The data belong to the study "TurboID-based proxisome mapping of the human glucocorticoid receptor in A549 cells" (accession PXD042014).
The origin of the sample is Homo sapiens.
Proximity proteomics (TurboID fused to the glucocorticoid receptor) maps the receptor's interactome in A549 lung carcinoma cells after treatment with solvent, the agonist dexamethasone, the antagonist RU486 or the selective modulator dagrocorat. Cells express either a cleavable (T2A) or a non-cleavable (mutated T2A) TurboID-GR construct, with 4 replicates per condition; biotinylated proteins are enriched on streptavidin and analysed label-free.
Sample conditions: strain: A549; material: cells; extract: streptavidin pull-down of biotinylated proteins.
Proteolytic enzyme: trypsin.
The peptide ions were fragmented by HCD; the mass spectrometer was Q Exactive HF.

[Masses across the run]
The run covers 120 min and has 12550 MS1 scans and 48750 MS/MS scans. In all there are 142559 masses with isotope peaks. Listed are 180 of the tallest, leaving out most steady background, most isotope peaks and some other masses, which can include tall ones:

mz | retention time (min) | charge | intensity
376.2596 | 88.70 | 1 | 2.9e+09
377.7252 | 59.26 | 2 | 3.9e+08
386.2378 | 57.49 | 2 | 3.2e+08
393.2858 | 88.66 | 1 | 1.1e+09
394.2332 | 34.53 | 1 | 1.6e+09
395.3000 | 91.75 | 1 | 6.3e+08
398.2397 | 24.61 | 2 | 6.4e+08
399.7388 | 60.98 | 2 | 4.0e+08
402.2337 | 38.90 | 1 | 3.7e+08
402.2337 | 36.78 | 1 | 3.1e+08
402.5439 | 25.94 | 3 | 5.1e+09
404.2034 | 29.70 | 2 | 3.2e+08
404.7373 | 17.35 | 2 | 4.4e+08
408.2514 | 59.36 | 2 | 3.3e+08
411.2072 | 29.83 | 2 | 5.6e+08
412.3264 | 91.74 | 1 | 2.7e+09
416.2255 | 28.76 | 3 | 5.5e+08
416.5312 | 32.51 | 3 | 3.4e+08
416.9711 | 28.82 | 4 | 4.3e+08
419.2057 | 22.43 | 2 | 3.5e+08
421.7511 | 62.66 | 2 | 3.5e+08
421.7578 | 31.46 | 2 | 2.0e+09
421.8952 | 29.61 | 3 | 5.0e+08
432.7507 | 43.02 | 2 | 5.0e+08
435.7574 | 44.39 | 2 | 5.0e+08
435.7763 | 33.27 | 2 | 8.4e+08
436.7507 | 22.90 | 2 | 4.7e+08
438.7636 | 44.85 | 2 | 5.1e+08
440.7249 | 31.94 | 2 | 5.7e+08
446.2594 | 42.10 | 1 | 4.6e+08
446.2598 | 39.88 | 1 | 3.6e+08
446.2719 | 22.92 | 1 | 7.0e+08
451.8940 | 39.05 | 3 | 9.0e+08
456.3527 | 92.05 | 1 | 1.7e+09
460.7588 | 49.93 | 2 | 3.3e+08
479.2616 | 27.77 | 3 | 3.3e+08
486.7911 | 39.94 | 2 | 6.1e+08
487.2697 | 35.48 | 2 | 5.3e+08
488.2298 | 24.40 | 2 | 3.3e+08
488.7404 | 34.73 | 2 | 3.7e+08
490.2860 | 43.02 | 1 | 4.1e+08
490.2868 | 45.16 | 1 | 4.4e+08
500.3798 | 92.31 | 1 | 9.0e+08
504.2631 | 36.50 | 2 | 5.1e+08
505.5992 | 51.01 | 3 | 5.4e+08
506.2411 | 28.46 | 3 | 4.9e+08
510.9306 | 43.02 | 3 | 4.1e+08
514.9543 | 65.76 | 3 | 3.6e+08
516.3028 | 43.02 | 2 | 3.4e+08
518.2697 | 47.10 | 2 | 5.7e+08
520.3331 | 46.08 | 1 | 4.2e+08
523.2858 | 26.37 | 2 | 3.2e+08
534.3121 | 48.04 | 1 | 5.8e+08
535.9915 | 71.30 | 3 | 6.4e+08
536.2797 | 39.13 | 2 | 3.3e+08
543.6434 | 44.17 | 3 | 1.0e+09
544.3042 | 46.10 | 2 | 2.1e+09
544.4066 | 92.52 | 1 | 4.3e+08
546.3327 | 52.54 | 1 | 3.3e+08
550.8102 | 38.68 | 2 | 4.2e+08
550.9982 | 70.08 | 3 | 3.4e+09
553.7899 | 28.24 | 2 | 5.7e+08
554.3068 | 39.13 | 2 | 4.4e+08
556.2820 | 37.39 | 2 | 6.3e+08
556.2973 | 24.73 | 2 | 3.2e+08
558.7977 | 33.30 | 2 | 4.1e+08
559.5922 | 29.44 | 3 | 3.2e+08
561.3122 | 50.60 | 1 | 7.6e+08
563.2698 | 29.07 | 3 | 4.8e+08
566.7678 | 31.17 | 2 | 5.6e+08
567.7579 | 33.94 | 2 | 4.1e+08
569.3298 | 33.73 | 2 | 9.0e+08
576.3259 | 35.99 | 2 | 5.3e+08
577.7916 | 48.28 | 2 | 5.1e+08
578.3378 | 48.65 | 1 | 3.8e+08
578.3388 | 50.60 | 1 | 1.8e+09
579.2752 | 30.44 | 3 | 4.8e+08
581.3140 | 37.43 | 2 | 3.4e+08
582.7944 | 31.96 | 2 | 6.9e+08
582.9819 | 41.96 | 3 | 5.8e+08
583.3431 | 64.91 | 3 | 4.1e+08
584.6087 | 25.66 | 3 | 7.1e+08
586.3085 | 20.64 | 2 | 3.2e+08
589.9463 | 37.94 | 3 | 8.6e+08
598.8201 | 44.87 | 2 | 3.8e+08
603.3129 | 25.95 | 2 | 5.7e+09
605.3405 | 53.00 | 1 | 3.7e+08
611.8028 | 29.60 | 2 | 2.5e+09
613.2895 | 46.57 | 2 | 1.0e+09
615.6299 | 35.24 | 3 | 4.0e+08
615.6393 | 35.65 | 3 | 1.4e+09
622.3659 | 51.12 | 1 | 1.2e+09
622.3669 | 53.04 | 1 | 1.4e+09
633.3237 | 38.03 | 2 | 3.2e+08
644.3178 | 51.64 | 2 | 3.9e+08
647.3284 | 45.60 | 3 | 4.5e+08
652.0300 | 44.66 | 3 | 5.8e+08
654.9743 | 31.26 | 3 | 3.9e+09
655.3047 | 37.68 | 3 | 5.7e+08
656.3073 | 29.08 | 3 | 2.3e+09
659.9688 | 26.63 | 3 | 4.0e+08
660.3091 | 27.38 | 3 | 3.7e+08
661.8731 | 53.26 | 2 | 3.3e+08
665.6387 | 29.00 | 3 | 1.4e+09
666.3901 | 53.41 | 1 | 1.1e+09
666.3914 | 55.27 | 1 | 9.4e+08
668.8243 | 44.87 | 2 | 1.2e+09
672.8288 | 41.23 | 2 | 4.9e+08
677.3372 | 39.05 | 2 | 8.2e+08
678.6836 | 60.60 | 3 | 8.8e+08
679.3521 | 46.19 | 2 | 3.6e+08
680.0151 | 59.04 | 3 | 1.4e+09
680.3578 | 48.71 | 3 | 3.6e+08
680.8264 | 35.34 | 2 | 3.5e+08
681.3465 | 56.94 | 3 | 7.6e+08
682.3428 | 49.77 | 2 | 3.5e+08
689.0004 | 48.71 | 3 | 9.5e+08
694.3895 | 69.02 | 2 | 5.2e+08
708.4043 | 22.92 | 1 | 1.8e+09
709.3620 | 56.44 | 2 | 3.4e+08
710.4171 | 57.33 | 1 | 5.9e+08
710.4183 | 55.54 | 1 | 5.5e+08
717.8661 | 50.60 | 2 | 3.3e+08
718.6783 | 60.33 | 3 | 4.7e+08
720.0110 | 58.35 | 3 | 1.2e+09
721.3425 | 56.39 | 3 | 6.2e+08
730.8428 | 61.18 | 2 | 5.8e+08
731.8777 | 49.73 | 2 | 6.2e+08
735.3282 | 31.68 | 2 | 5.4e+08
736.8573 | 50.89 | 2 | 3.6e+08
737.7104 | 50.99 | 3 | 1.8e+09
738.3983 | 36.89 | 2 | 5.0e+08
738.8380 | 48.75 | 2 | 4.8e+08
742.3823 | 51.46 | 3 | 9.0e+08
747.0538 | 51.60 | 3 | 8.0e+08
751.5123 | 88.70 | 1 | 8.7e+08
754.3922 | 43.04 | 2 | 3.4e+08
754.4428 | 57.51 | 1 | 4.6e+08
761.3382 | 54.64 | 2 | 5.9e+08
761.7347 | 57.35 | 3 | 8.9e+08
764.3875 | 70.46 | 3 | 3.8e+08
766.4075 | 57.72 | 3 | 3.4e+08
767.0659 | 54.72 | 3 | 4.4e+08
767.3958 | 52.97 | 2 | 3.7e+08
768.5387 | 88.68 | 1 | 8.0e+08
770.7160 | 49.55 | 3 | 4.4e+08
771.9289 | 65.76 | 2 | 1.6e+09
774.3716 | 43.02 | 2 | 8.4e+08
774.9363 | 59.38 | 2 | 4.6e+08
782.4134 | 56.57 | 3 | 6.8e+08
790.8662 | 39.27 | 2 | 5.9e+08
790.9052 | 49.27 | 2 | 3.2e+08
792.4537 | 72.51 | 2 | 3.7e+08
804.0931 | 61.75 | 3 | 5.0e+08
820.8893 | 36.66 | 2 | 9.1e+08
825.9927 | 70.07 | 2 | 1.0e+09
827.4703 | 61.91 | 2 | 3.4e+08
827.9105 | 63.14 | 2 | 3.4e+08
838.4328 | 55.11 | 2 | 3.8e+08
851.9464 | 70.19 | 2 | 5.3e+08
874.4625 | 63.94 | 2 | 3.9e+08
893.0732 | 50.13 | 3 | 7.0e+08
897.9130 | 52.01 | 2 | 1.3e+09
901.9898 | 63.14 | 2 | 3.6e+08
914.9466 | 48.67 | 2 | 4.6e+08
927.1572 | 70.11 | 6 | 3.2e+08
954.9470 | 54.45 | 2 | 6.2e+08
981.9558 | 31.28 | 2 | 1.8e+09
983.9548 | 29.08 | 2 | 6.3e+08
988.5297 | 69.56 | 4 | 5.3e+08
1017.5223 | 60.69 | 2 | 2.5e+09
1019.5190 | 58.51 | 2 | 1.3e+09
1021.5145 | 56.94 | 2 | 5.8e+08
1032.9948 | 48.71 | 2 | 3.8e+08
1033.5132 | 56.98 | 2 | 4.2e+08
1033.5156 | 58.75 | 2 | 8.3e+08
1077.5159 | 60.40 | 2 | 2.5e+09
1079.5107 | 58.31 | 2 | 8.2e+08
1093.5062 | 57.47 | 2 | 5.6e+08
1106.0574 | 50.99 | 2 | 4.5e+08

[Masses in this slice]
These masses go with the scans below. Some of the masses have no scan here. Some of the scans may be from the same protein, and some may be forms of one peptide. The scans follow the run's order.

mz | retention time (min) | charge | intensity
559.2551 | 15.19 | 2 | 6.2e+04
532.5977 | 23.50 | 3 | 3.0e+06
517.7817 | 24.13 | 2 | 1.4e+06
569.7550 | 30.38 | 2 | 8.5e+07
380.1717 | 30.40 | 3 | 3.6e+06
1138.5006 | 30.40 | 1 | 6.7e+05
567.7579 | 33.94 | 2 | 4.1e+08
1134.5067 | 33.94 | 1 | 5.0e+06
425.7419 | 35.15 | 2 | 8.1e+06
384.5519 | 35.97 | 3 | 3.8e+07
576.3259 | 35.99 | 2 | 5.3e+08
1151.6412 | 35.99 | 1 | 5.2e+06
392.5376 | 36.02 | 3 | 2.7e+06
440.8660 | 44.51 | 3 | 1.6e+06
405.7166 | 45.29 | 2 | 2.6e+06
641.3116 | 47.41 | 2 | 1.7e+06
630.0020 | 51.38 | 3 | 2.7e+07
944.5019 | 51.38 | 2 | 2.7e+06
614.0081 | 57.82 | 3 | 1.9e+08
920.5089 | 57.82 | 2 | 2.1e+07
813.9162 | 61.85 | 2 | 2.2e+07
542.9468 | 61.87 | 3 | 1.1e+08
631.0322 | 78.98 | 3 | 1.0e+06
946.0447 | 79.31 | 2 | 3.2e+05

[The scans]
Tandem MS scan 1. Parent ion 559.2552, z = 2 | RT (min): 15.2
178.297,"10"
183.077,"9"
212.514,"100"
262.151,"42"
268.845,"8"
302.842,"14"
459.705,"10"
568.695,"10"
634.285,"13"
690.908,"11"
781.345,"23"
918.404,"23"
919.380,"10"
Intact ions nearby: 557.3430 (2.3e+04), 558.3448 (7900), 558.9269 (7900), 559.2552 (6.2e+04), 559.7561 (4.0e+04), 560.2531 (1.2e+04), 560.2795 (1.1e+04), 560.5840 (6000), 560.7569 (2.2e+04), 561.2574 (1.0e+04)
Top candidate: AQHFQEN[+0.9840]SR (near certain)
Source protein: Propionyl-CoA carboxylase alpha chain, mitochondrial (PCCA, P05165)
Peak labels: 183.08 b2-NH3+; 262.15 y2+; 459.71 y7++; 634.29 y5+; 781.35 y6+; 918.40 y7+

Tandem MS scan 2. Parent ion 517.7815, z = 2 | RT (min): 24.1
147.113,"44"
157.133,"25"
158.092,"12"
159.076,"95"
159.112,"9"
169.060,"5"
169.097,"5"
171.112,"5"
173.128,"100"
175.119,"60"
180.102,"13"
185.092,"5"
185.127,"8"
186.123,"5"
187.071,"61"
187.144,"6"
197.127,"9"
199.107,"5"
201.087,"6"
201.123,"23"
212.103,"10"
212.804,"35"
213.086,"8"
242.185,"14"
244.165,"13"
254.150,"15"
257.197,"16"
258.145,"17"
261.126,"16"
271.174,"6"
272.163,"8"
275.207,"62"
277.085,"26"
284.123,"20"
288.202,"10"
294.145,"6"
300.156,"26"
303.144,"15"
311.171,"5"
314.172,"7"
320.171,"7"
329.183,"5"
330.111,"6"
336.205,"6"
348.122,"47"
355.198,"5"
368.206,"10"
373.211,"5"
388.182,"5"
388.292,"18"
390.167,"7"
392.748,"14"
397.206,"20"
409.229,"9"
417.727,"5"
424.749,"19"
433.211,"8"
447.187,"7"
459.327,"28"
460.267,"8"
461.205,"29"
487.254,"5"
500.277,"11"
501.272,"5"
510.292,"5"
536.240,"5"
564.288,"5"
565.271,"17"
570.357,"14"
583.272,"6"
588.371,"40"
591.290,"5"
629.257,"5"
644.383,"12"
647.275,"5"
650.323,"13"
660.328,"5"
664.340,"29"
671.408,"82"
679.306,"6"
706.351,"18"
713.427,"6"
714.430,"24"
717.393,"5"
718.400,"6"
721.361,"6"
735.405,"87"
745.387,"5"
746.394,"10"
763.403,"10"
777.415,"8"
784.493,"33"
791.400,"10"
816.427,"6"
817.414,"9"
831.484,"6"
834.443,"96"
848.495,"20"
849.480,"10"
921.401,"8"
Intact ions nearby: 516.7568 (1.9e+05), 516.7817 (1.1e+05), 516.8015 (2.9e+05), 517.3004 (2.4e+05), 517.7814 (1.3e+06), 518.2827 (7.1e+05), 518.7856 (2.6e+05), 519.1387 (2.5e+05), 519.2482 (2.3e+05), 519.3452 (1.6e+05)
Top candidate: DAIM[+15.9949]EAIKK (near certain)
Source protein: Propionyl-CoA carboxylase alpha chain, mitochondrial (PCCA, P05165)
Peak labels: 147.11 y1+; 159.08 a2+; 169.06 b2-H2O+; 187.07 b2+; 257.20 y2-H2O+; 272.16 a3+; 275.21 y2+; 300.16 b3+; 314.17 int(EAI); 330.11 int(M[+15.9949]EA-H2O); 336.21 y6-CH4SO++; 348.12 int(M[+15.9949]EA); 368.21 y6++; 388.29 y3+; 390.17 int(IM[+15.9949]E); 392.75 y7-CH4SO++; 424.75 y7++; 447.19 b4+; 459.33 y4+; 460.27 y8++; 461.21 int(AIM[+15.9949]E); 570.36 y5-H2O+; 583.27 b6-CH4SO+; 588.37 y5+; 629.26 b6-H2O+; 647.28 b6+; 671.41 y6-CH4SO+; 717.39 y6-H2O+; 735.41 y6+; 784.49 y7-CH4SO+; 848.50 y7+

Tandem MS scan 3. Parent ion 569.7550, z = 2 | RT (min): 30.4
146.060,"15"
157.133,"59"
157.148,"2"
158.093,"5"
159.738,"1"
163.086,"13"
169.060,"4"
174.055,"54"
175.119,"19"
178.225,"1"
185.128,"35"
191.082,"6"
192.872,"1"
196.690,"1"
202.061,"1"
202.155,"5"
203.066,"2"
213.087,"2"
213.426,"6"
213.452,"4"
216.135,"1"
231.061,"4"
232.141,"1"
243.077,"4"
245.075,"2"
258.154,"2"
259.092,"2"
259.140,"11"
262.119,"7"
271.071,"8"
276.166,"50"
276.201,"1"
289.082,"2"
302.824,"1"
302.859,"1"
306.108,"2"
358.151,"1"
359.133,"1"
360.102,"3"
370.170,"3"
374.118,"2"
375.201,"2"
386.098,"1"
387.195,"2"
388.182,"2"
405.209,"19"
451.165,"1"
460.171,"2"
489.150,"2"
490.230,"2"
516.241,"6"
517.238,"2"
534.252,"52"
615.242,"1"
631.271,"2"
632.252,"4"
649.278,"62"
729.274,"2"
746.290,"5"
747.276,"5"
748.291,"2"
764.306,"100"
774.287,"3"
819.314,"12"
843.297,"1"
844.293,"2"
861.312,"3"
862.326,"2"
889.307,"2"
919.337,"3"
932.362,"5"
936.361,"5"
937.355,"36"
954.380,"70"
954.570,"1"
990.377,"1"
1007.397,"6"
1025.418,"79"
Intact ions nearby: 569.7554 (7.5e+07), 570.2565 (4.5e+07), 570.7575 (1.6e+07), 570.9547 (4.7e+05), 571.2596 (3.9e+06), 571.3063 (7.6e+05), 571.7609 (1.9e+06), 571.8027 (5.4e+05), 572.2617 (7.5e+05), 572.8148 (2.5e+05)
Top candidate: IAW[+3.9949]DDEETR (very likely)
Source protein: Propionyl-CoA carboxylase alpha chain, mitochondrial (PCCA, P05165)
Peak labels: 157.13 a2+; 158.09 y1-NH3+; 175.12 y1+; 185.13 b2+; 203.07 int(DD-CO); 231.06 int(DD); 245.08 int(DE); 258.15 y2-H2O+; 259.09 int(EE); 259.14 y2-NH3+; 262.12 int(AW[+3.9949]); 276.17 y2+; 306.11 int(W[+3.9949]D); 360.10 int(DDE); 374.12 int(DEE); 375.20 b3+; 387.20 y3-H2O+; 388.18 y3-NH3+; 405.21 y3+; 490.23 b4+; 516.24 y4-H2O+; 534.25 y4+; 631.27 y5-H2O+; 632.25 y5-NH3+; 649.28 y5+; 746.29 y6-H2O+; 747.28 y6-NH3+; 764.31 y6+; 936.36 y7-H2O+; 937.36 y7-NH3+; 954.38 y7+; 1007.40 y8-H2O+; 1025.42 y8+

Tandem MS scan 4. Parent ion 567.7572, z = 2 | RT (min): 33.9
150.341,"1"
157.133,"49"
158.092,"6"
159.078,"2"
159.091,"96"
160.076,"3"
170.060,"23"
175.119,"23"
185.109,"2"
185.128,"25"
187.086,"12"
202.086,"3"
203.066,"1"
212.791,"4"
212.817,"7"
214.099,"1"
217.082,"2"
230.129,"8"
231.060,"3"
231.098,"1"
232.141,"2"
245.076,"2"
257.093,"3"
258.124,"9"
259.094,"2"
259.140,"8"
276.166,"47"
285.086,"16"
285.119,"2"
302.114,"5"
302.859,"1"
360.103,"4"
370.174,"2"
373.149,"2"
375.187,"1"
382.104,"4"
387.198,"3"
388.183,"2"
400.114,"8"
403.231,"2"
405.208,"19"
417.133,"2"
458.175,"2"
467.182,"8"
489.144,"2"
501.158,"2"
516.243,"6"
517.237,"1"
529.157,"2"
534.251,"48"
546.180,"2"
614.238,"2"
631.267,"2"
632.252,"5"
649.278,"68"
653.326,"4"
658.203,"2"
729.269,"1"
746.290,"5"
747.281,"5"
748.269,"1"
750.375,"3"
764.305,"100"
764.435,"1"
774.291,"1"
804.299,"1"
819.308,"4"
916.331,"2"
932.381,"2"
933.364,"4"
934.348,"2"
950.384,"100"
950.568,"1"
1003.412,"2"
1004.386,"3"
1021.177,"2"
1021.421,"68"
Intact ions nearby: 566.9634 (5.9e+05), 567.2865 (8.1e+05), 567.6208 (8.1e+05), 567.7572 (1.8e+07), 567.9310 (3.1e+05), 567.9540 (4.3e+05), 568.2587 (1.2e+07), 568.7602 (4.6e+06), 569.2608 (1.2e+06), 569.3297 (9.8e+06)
Compared with scan 3, the neutral mass is about 4.00 Da lighter. Recurring here: scan 3's b2+, y1+, y2+, y3+, y4+, y5+ and y6+. Shifted by that mass: scan 3's y7+ to 950.38, y8+ to 1021.42.
Top candidate: IAWDDEETR (near certain)
Source protein: Propionyl-CoA carboxylase alpha chain, mitochondrial (PCCA, P05165)
Peak labels: 157.13 a2+; 158.09 y1-NH3+; 159.09 imm. W; 175.12 y1+; 185.13 b2+; 203.07 int(DD-CO); 217.08 int(DE-CO); 230.13 int(AW-CO); 231.06 int(DD); 231.10 int(ET); 245.08 int(DE); 258.12 int(AW); 259.09 int(EE); 259.14 y2-NH3+; 276.17 y2+; 302.11 int(WD); 360.10 int(DDE); 373.15 int(AWD); 387.20 y3-H2O+; 388.18 y3-NH3+; 405.21 y3+; 467.18 y7-NH3++; 489.14 int(DDEE); 516.24 y4-H2O+; 534.25 y4+; 546.18 int(WDDE); 631.27 y5-H2O+; 632.25 y5-NH3+; 649.28 y5+; 746.29 y6-H2O+; 747.28 y6-NH3+; 764.31 y6+; 932.38 y7-H2O+; 933.36 y7-NH3+; 950.38 y7+; 1003.41 y8-H2O+; 1004.39 y8-NH3+; 1021.42 y8+

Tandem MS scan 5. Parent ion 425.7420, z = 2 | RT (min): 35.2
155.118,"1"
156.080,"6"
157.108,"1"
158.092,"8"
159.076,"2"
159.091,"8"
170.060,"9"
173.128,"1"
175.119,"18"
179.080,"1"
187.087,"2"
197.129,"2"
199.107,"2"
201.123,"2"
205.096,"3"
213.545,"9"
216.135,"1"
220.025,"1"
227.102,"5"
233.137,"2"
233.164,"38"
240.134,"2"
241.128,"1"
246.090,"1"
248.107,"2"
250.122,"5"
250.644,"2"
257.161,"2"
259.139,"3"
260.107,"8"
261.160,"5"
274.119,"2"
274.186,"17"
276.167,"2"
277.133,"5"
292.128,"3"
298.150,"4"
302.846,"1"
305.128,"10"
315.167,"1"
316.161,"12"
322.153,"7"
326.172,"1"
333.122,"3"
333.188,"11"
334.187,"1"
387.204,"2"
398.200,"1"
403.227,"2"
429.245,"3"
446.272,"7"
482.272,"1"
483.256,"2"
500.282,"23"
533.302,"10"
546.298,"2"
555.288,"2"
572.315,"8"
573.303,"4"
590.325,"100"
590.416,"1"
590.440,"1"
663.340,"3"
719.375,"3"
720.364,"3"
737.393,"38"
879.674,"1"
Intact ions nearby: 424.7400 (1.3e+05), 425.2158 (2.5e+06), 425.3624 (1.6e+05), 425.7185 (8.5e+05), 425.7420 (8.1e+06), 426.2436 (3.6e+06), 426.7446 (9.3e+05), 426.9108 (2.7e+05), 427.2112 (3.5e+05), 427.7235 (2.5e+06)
Top candidate: IFSGAVTR (very likely)
Source protein: Serine/threonine-protein phosphatase 2A regulatory subunit B'' subunit alpha (PPP2R3A, Q06190) (or a close relative)
Peak labels: 157.11 y1-H2O+; 158.09 y1-NH3+; 173.13 int(VT-CO); 175.12 y1+; 201.12 int(VT); 233.16 a2+; 259.14 y2-NH3+; 261.16 b2+; 274.12 int(FSG-H2O); 276.17 y2+; 292.13 int(FSG); 315.17 int(SGAV); 387.20 b4-H2O+; 429.25 y4-NH3+; 446.27 y4+; 572.32 y6-H2O+; 573.30 y6-NH3+; 590.33 y6+; 720.36 y7-NH3+; 737.39 y7+

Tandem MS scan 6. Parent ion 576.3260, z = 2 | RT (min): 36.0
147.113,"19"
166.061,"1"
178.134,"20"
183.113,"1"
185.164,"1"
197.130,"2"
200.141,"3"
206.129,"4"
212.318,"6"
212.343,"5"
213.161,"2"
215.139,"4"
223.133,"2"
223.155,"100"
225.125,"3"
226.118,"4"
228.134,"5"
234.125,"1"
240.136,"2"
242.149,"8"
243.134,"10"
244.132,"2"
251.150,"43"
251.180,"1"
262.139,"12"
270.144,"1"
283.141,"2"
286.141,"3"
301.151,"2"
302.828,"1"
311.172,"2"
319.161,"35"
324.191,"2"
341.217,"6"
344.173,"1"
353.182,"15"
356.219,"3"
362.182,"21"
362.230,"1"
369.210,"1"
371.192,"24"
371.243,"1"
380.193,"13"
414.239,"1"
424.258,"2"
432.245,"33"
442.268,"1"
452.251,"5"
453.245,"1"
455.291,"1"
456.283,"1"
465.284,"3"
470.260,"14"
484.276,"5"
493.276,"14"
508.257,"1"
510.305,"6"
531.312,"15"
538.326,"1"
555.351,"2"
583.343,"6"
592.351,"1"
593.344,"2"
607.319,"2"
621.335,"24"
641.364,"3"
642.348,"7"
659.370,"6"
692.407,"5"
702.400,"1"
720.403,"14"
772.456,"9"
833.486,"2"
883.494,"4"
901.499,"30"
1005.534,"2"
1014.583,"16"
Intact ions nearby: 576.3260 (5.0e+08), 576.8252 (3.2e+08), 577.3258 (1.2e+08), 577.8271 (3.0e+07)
Top candidate: HIEIQVLGDK (near certain)
Source protein: Propionyl-CoA carboxylase alpha chain, mitochondrial (PCCA, P05165)
Peak labels: 147.11 y1+; 185.16 int(VL-CO); 200.14 int(QV-CO); 213.16 int(VL); 215.14 int(IE-CO); 223.16 a2+; 225.13 int(IE-H2O); 228.13 int(QV); 242.15 int(IQ); 243.13 int(IE); 244.13 y2-H2O+; 251.15 b2+; 262.14 y2+; 286.14 int(LGD); 301.15 y3-H2O+; 311.17 b5++; 319.16 y3+; 341.22 int(IQV); 353.18 int(EIQ-H2O); 356.22 int(IEI); 362.18 b3-H2O+; 371.19 int(EIQ); 380.19 b3+; 414.24 y4-H2O+; 432.25 y4+; 465.28 a4+; 470.26 int(EIQV); 484.28 int(IEIQ); 493.28 b4+; 531.31 y5+; 593.34 a5+; 621.34 b5+; 641.36 y6-H2O+; 642.35 y6-NH3+; 659.37 y6+; 692.41 a6+; 702.40 b6-H2O+; 720.40 b6+; 772.46 y7+; 833.49 b7+; 883.49 y8-H2O+; 901.50 y8+; 1005.53 b9+; 1014.58 y9+

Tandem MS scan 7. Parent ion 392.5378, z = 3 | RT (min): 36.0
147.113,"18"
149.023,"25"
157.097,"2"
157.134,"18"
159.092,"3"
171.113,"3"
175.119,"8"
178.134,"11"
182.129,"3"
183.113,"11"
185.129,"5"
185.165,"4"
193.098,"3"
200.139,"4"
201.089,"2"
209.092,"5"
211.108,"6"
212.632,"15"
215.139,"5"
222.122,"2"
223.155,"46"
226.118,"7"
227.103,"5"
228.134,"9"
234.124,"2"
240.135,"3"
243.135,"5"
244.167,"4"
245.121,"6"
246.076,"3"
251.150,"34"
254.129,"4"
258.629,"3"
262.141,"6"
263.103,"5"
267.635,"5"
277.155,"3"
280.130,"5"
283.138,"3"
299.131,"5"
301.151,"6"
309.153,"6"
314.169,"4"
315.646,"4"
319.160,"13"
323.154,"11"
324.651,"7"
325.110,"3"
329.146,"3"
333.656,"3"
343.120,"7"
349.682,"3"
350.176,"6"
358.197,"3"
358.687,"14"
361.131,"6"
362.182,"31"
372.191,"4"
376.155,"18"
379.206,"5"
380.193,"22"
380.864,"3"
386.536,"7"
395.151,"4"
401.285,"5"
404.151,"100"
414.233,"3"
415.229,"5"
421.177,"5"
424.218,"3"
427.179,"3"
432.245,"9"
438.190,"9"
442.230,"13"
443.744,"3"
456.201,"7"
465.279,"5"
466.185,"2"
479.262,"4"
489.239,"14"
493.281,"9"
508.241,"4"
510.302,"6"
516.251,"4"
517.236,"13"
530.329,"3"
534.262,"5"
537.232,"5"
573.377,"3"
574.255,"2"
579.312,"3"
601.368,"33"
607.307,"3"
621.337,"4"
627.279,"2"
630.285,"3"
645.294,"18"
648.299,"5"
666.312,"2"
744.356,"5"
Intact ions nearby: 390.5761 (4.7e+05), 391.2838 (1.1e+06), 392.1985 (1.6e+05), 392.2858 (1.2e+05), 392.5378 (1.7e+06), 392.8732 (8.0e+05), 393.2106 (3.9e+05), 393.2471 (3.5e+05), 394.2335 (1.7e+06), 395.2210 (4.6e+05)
Relative to scan 6, the neutral mass is about 23.95 Da heavier. The peaks in common include scan 6's b2+, y1+, y2+, y3+ and y4+. Shifted by that mass, divided by the ion's charge: that scan's b3+ to 404.15, b4+ to 517.24, b5+ to 645.29, b5++ to 323.15, b6+ to 744.36.
Top candidate: HIEIQVLGDK plus an aluminium ion in place of three protons (+23.958 Da), site not determined (very likely)
Source protein: Propionyl-CoA carboxylase alpha chain, mitochondrial (PCCA, P05165)
Peak labels: 147.11 y1+; 223.16 a2+; 251.15 b2+; 262.14 y2+; 301.15 y3-H2O+; 319.16 y3+; 323.15 b5++; 376.16 a3+; 386.54 prec-H2O+++; 395.15 int(E[+23.9581]IQ); 404.15 b3+; 414.23 y4-H2O+; 432.25 y4+; 489.24 a4+; 517.24 b4+; 627.28 b5-H2O+; 645.29 b5+; 744.36 b6+

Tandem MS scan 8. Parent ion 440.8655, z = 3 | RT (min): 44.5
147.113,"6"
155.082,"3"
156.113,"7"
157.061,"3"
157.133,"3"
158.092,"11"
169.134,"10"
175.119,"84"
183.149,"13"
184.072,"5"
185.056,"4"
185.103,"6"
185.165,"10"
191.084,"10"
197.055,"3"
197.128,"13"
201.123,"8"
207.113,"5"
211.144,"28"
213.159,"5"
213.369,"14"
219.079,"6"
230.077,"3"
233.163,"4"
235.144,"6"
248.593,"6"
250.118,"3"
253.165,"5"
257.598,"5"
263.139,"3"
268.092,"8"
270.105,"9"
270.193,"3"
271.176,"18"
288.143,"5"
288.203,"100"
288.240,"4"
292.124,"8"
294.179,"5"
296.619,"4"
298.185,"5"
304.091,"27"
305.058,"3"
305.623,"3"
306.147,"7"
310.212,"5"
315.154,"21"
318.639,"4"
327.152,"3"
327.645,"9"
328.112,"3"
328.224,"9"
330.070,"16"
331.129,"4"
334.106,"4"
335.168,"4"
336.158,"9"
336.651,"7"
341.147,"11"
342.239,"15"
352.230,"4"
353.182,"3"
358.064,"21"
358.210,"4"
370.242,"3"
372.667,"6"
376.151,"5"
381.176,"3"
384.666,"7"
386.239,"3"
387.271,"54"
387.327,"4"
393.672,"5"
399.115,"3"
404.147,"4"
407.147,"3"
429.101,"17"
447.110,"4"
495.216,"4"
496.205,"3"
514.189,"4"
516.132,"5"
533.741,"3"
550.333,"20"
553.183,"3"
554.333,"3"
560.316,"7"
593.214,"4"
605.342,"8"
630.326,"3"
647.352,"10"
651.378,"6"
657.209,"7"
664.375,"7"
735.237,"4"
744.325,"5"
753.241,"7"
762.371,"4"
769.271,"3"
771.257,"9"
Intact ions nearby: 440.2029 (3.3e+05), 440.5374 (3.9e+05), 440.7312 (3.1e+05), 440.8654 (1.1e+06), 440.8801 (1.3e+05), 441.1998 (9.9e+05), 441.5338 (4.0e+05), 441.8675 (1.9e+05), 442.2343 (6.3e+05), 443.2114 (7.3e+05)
Top candidate: M[+15.9949]ADALDNYVIR with an aluminium ion in place of three protons (+23.958 Da) (unlocalised) (very likely)
Source protein: Propionyl-CoA carboxylase alpha chain, mitochondrial (PCCA, P05165)
Peak labels: 155.08 b2-CH4SO+; 158.09 y1-NH3+; 175.12 y1+; 185.17 int(VI-CO); 191.08 a2+; 213.16 int(VI); 219.08 b2+; 230.08 int(DN); 235.14 int(YV-CO); 263.14 int(YV); 270.19 y2-H2O+; 271.18 y2-NH3+; 288.20 y2+; 330.07 a3+; 358.06 b3+; 370.24 y3-NH3+; 387.27 y3+; 429.10 b4+; 550.33 y4+; 593.21 b6-CH4SO+; 647.35 y5-NH3+; 657.21 b6+; 664.38 y5+; 753.24 b7-H2O+; 762.37 y6-NH3+; 771.26 b7+

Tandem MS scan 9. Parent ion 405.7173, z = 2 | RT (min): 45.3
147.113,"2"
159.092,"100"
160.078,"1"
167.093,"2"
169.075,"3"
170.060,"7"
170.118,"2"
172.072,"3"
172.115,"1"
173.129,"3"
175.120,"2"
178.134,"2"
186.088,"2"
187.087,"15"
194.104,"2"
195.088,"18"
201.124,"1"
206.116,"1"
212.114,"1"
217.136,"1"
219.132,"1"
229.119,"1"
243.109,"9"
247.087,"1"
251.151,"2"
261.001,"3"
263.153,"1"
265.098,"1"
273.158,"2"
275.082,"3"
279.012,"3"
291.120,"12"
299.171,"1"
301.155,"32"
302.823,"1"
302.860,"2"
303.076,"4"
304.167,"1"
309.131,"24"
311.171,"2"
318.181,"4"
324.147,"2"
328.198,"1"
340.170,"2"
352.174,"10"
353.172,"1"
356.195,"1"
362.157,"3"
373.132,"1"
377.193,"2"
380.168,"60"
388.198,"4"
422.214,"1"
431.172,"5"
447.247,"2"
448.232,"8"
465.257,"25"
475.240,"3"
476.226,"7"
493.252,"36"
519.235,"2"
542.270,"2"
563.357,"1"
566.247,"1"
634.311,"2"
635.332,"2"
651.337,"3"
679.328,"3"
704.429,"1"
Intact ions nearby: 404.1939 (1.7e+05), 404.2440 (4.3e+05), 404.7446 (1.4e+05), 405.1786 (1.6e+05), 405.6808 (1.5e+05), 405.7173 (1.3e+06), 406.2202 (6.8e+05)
Top candidate: HGNALWL (very likely)
Source protein: Propionyl-CoA carboxylase alpha chain, mitochondrial (PCCA, P05165)
Peak labels: 159.09 imm. W; 167.09 a2+; 172.07 int(GN); 186.09 int(NA); 195.09 b2+; 243.11 int(GNA); 291.12 b3-H2O+; 299.17 int(NAL); 309.13 b3+; 318.18 y2+; 340.17 b6++; 352.17 a4+; 356.20 int(GNAL); 362.16 b4-H2O+; 380.17 b4+; 465.26 a5+; 475.24 b5-H2O+; 476.23 b5-NH3+; 493.25 b5+; 651.34 a6+; 679.33 b6+

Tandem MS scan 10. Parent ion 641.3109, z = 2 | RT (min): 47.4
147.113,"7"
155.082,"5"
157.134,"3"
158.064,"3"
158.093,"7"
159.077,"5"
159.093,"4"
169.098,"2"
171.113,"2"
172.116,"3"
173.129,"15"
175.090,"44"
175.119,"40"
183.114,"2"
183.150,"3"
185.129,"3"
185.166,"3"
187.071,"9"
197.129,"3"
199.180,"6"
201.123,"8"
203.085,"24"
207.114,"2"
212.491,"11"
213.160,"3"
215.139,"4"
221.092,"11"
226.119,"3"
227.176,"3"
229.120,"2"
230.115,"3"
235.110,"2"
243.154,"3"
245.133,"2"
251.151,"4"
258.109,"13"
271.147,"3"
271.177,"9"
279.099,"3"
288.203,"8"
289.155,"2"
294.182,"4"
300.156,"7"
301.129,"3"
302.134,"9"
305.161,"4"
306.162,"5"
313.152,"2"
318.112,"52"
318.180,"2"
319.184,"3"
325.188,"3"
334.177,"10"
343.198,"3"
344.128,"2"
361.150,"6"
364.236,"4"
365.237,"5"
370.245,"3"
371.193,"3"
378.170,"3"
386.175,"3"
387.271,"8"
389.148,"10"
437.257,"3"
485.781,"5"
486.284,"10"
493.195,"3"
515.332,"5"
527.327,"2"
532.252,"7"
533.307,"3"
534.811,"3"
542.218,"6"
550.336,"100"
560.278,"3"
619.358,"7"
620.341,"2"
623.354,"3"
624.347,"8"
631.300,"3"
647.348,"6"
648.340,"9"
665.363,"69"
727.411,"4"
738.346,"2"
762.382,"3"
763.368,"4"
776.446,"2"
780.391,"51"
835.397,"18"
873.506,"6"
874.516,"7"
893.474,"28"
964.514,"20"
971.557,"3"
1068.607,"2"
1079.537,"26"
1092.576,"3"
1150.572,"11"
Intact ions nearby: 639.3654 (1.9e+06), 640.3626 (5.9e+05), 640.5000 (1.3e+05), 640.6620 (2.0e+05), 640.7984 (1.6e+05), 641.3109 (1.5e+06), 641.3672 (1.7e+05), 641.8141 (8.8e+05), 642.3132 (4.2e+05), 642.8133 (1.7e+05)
Against scan 8, this peptide measures about 38.97 Da lighter. Recurring here: scan 8's y1+, y2+, y3+ and y4+.
Top candidate: MADALDN[+0.9840]YVIR (near certain)
Source protein: Propionyl-CoA carboxylase alpha chain, mitochondrial (PCCA, P05165)
Peak labels: 157.13 int(AL-CO); 158.09 y1-NH3+; 159.08 int(AD-CO); 175.09 a2+; 175.12 y1+; 185.13 int(AL); 185.17 int(VI-CO); 187.07 int(AD); 201.12 int(LD-CO); 203.09 b2+; 213.16 int(VI); 229.12 int(LD); 258.11 int(ADA); 271.18 y2-NH3+; 279.10 int(N[+0.9840]Y); 288.20 y2+; 300.16 int(DAL); 318.11 b3+; 370.25 y3-NH3+; 371.19 int(ADAL); 387.27 y3+; 389.15 b4+; 493.20 int(DN[+0.9840]YV); 533.31 y4-NH3+; 550.34 y4+; 648.34 y5-NH3+; 665.36 y5+; 762.38 y6-H2O+; 763.37 y6-NH3+; 780.39 y6+; 893.47 y7+; 964.51 y8+; 1079.54 y9+; 1150.57 y10+

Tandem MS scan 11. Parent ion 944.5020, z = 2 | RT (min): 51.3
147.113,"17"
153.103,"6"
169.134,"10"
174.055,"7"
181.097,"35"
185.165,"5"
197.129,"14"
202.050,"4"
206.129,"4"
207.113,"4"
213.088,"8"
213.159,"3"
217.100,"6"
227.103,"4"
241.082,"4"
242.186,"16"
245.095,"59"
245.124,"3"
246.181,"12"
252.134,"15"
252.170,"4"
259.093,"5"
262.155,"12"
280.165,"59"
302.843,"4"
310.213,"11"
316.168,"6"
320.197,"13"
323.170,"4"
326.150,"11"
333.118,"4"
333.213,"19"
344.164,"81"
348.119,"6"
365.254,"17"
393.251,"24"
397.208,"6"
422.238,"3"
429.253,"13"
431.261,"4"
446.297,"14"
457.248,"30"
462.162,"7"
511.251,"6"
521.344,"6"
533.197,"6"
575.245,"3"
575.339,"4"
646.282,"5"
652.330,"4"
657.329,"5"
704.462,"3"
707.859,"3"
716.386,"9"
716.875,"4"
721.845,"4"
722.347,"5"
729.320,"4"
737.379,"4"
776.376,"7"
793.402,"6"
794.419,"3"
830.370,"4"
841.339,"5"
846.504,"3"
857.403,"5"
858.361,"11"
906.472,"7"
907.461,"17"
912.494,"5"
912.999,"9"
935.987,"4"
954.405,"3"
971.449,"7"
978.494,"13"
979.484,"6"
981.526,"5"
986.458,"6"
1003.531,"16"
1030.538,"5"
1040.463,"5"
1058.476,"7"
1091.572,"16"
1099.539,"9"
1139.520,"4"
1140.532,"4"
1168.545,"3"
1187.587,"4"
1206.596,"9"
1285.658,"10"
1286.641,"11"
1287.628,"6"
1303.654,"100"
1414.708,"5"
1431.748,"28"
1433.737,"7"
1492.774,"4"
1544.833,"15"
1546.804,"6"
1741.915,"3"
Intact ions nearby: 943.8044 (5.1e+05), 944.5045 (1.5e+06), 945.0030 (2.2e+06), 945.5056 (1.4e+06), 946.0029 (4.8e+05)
Top candidate: M[+15.9949]PVIKPDIANW[+31.9898]ELSVK (very likely)
Source protein: Propionyl-CoA carboxylase alpha chain, mitochondrial (PCCA, P05165)
Peak labels: 147.11 y1+; 169.13 int(PV-CO); 181.10 b2-CH4SO+; 185.17 int(VI-CO); 197.13 int(PV); 213.09 int(PD); 213.16 int(VI); 217.10 a2+; 242.19 int(IK); 245.10 b2+; 246.18 y2+; 280.17 b3-CH4SO+; 310.21 int(PVI); 316.17 a3+; 326.15 b3-H2O+; 333.12 int(NW[+31.9898]); 333.21 y3+; 344.16 b3+; 348.12 int(W[+31.9898]E); 393.25 b4-CH4SO+; 397.21 int(PDIA); 429.25 a4+; 446.30 y4+; 457.25 b4+; 462.16 int(NW[+31.9898]E); 511.25 int(PDIAN); 521.34 b5-CH4SO+; 533.20 int(ANW[+31.9898]E); 575.25 int(NW[+31.9898]EL); 575.34 y5+; 652.33 y11++; 657.33 b11++; 707.86 y12-NH3++; 721.85 b12++; 722.35 b12++ isotope; 729.32 int(PDIANW[+31.9898]); 776.38 y6-NH3+; 793.40 y6+; 846.50 b8-CH4SO+; 907.46 y7+; 912.49 prec-CH4SO++; 913.00 prec-CH4SO++ isotope; 935.99 prec-NH3++; 978.49 y8+; 1091.57 y9+; 1206.60 y10+; 1303.65 y11+; 1414.71 y12-NH3+; 1431.75 y12+; 1544.83 y13+

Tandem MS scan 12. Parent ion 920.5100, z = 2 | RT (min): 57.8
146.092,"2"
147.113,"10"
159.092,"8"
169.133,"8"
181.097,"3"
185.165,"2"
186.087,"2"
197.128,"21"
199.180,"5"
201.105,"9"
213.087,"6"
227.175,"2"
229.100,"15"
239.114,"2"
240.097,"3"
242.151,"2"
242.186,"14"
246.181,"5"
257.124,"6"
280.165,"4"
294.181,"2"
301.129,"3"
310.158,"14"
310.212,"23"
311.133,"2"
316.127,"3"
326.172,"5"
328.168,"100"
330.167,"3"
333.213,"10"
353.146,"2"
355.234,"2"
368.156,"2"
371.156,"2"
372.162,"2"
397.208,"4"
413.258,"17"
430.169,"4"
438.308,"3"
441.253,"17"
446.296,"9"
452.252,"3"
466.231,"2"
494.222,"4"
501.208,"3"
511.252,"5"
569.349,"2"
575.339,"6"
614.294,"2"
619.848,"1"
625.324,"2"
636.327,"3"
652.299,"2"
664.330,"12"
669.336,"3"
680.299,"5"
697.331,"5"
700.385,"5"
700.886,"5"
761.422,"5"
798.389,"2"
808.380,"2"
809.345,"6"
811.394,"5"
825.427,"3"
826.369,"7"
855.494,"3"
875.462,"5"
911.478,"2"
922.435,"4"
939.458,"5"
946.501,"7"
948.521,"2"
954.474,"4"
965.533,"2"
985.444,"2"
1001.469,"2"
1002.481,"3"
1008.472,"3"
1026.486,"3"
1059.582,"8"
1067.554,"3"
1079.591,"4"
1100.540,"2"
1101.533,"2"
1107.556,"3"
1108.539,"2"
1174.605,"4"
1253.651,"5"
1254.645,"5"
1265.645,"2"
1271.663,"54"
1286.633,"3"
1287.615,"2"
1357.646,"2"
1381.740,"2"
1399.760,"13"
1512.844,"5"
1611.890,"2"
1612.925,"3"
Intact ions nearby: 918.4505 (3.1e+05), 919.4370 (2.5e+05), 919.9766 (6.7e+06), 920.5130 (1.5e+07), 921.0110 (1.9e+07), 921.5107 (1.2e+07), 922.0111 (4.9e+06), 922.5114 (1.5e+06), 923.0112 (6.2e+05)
Compared with scan 11, this peptide measures about 47.98 Da lighter. The peaks in common include scan 11's y1+, y2+, y3+, y4+ and y5+.
Top candidate: MPVIKPDIANWELSVK (near certain)
Source protein: Propionyl-CoA carboxylase alpha chain, mitochondrial (PCCA, P05165)
Peak labels: 147.11 y1+; 159.09 imm. W; 169.13 int(PV-CO); 186.09 int(AN); 197.13 int(PV); 201.11 a2+; 213.09 int(PD); 229.10 b2+; 242.19 int(IK); 246.18 y2+; 301.13 int(NW); 310.16 b3-H2O+; 310.21 int(PVI); 316.13 int(WE); 326.17 int(PDI); 328.17 b3+; 330.17 int(ELS); 333.21 y3+; 397.21 int(PDIA); 413.26 a4+; 430.17 int(NWE); 438.31 int(PVIK); 441.25 b4+; 446.30 y4+; 501.21 int(ANWE); 511.25 int(PDIAN); 569.35 b5+; 575.34 y5+; 636.33 y11++; 697.33 int(PDIANW); 700.39 y12++; 700.89 y12++ isotope; 761.42 y6+; 875.46 y7+; 946.50 y8+; 948.52 b9-NH3+; 1059.58 y9+; 1079.59 b10+; 1174.61 y10+; 1253.65 y11-H2O+; 1254.65 y11-NH3+; 1271.66 y11+; 1381.74 y12-H2O+; 1399.76 y12+; 1512.84 y13+

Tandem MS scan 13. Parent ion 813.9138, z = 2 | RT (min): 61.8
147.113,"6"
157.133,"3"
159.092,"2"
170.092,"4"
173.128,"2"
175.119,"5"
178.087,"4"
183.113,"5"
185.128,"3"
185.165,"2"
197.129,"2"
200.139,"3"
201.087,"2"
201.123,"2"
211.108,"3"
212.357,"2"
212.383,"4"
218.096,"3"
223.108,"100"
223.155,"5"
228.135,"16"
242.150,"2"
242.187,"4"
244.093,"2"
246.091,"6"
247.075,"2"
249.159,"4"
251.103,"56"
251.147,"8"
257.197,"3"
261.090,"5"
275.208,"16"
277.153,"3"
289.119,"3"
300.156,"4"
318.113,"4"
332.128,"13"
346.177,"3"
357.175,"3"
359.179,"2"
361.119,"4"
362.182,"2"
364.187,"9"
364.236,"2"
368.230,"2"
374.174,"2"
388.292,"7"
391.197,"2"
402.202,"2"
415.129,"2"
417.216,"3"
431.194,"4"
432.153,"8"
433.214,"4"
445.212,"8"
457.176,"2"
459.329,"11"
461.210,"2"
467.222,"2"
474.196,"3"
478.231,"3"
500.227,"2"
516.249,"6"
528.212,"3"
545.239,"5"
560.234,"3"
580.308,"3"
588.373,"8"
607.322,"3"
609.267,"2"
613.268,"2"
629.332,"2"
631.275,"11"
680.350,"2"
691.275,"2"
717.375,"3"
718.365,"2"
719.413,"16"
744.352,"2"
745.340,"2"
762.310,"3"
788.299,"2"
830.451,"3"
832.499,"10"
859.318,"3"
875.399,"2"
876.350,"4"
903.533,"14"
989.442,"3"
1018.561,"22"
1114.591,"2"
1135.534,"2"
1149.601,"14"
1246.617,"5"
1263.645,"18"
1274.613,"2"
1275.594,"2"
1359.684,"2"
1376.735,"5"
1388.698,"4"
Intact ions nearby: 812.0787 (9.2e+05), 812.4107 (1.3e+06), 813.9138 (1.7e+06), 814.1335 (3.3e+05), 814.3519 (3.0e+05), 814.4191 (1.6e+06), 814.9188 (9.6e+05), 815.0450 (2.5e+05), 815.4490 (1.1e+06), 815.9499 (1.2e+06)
Compared with scan 2, this peptide measures about 592.26 Da heavier. Recurring here: that scan's y1+, y2+, y3+, y4+ and y5+.
Top candidate: SYLNMDAIMEAIKK (near certain)
Source protein: Propionyl-CoA carboxylase alpha chain, mitochondrial (PCCA, P05165)
Peak labels: 147.11 y1+; 157.13 int(AI-CO); 185.13 int(AI); 200.14 int(LN-CO); 201.09 int(EA); 218.10 int(NM-CO); 223.11 a2+; 228.14 int(LN); 242.19 int(IK); 246.09 int(NM); 247.08 int(MD); 249.16 int(YL-CO); 251.10 b2+; 257.20 y2-H2O+; 261.09 int(ME); 275.21 y2+; 277.15 int(YL); 300.16 int(DAI); 318.11 int(MDA); 332.13 int(MEA); 346.18 b3-H2O+; 361.12 int(NMD); 364.19 b3+; 374.17 int(IME); 388.29 y3+; 391.20 int(YLN); 431.19 int(MDAI); 432.15 int(NMDA); 445.21 int(AIME); 459.33 y4+; 478.23 b4+; 588.37 y5+; 609.27 b5+; 680.35 y12-NH3++; 719.41 y6+; 832.50 y7+; 903.53 y8+; 1018.56 y9+; 1149.60 y10+; 1246.62 y11-NH3+; 1263.65 y11+; 1376.74 y12+

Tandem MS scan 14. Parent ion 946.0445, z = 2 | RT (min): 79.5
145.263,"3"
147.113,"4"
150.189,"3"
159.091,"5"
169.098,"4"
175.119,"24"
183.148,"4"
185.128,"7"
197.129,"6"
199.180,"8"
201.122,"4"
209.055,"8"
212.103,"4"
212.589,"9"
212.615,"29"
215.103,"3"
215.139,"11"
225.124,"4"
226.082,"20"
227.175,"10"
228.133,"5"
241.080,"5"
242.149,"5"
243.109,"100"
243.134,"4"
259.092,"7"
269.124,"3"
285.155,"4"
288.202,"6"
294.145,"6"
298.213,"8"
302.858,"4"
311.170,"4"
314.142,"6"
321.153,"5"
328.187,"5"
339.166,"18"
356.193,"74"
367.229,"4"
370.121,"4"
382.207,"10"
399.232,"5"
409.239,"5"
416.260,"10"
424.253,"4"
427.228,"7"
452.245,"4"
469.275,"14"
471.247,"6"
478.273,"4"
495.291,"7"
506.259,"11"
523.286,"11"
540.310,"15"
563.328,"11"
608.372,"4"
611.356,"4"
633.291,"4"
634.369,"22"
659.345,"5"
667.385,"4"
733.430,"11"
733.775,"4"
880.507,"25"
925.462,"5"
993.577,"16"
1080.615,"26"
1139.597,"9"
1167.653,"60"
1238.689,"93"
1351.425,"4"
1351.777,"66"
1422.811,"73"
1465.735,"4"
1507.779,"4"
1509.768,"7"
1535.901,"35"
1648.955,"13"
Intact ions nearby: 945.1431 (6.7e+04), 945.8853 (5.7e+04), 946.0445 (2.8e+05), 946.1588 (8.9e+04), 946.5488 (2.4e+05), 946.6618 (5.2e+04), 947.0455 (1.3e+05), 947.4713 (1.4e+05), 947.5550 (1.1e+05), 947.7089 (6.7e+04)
Top candidate: NQLLAIASSLFVAFQLR (near certain)
Source protein: Propionyl-CoA carboxylase alpha chain, mitochondrial (PCCA, P05165)
Peak labels: 175.12 y1+; 185.13 int(LA); 199.18 int(LL-CO); 201.12 int(SL); 226.08 b2-NH3+; 227.18 int(LL); 242.15 int(QL); 243.11 b2+; 288.20 y2+; 298.21 int(LLA); 339.17 b3-NH3+; 356.19 b3+; 399.23 y3-NH3+; 416.26 y3+; 452.25 b4-NH3+; 469.28 b4+; 523.29 b5-NH3+; 540.31 b5+; 563.33 y4+; 634.37 y5+; 667.39 y12-H2O++; 733.43 y6+; 880.51 y7+; 993.58 y8+; 1080.62 y9+; 1167.65 y10+; 1238.69 y11+; 1351.78 y12+; 1422.81 y13+; 1535.90 y14+; 1648.96 y15+

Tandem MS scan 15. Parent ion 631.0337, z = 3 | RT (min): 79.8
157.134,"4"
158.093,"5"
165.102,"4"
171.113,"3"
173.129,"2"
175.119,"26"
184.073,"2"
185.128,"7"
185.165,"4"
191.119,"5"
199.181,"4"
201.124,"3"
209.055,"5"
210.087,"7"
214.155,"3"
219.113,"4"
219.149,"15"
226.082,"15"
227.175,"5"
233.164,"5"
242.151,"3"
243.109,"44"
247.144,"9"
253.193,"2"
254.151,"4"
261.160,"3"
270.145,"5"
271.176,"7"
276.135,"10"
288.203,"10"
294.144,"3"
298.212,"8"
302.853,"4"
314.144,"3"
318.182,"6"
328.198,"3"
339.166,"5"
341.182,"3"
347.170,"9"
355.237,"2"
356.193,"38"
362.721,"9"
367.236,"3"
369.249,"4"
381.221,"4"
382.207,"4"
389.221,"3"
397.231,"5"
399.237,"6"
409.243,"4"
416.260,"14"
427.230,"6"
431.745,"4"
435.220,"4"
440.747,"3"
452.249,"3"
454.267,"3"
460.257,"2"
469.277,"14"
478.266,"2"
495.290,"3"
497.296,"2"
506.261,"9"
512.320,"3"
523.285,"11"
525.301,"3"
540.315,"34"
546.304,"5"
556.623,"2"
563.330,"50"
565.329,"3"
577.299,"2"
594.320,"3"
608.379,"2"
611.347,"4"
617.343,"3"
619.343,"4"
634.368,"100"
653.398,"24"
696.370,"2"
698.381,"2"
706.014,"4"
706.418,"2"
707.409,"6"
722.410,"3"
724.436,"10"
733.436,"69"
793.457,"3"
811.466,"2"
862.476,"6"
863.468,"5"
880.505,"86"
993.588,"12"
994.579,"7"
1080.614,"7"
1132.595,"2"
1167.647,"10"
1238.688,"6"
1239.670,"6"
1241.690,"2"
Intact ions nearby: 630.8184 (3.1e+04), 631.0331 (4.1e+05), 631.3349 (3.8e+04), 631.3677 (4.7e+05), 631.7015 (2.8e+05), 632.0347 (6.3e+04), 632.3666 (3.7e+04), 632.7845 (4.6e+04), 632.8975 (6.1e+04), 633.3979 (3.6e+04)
Same neutral mass as scan 14, at another charge and at about the same time. Recurring here: scan 14's y4+, y5+, y6+, y7+, y8+, y9+, y10+ and y11+.
Top candidate: NQLLAIASSLFVAFQLR (near certain)
Source protein: Propionyl-CoA carboxylase alpha chain, mitochondrial (PCCA, P05165)
Peak labels: 157.13 int(LA-CO); 158.09 y1-NH3+; 171.11 int(VA); 173.13 int(SL-CO); 175.12 y1+; 185.13 int(LA); 191.12 int(AF-CO); 199.18 int(LL-CO); 201.12 int(SL); 214.16 int(QL-CO); 219.11 int(AF); 219.15 int(FV-CO); 226.08 b2-NH3+; 227.18 int(LL); 233.16 int(LF-CO); 242.15 int(QL); 243.11 b2+; 247.14 int(FV); 261.16 int(LF); 271.18 y2-NH3+; 276.14 int(FQ); 288.20 y2+; 298.21 int(LLA); 318.18 int(FVA); 328.20 a3+; 339.17 b3-NH3+; 347.17 int(AFQ); 355.24 int(QLL); 356.19 b3+; 369.25 int(LAIA); 389.22 int(FQL); 399.24 y3-NH3+; 416.26 y3+; 452.25 b4-NH3+; 460.26 int(AFQL); 469.28 b4+; 497.30 y8++; 512.32 a5+; 523.29 b5-NH3+; 540.32 b5+; 546.30 y4-NH3+; 563.33 y4+; 617.34 y5-NH3+; 634.37 y5+; 653.40 b6+; 706.42 b7-H2O+; 707.41 b7-NH3+; 724.44 b7+; 733.44 y6+; 793.46 b8-H2O+; 811.47 b8+; 880.51 y7+; 993.59 y8+; 1080.61 y9+; 1167.65 y10+; 1238.69 y11+

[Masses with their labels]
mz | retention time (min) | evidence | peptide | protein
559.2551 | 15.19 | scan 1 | AQHFQEN[+0.9840]SR | PCCA
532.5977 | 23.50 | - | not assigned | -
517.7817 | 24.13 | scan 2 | DAIM[+15.9949]EAIKK | PCCA
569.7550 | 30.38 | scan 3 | IAW[+3.9949]DDEETR | PCCA
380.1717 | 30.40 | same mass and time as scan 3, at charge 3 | IAW[+3.9949]DDEETR | PCCA
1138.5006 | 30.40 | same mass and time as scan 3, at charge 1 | IAW[+3.9949]DDEETR | PCCA
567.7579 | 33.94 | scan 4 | IAWDDEETR | PCCA
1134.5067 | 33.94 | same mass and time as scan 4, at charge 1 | IAWDDEETR | PCCA
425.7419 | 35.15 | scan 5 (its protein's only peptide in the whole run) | IFSGAVTR | PPP2R3A (or a close relative) (rests on one peptide)
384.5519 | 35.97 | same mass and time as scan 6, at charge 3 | HIEIQVLGDK | PCCA
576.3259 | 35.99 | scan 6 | HIEIQVLGDK | PCCA
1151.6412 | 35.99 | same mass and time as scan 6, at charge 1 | HIEIQVLGDK | PCCA
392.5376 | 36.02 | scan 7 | HIEIQVLGDK and an aluminium ion in place of three protons (+23.958 Da), position not fixed by the fragments | PCCA
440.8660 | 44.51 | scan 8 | M[+15.9949]ADALDNYVIR plus an aluminium ion in place of three protons (+23.958 Da), site not determined | PCCA
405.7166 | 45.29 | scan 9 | HGNALWL | PCCA
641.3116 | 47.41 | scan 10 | MADALDN[+0.9840]YVIR | PCCA
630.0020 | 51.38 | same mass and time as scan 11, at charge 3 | M[+15.9949]PVIKPDIANW[+31.9898]ELSVK | PCCA
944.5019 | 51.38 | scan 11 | M[+15.9949]PVIKPDIANW[+31.9898]ELSVK | PCCA
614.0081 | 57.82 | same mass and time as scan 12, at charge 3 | MPVIKPDIANWELSVK | PCCA
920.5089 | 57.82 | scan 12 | MPVIKPDIANWELSVK | PCCA
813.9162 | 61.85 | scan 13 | SYLNMDAIMEAIKK | PCCA
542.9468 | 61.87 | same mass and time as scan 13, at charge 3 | SYLNMDAIMEAIKK | PCCA
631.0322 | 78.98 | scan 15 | NQLLAIASSLFVAFQLR | PCCA
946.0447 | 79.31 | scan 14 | NQLLAIASSLFVAFQLR | PCCA

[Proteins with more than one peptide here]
- Scans 1, 2, 3, 4, 6, 7, 8, 9, 10, 11, 12, 13, 14 and 15: 9 peptides of Propionyl-CoA carboxylase alpha chain, mitochondrial (PCCA, P05165). These scans cover residues 120-133, 231-239, 269-285, 466-476 and 523-564 of its 728 residues.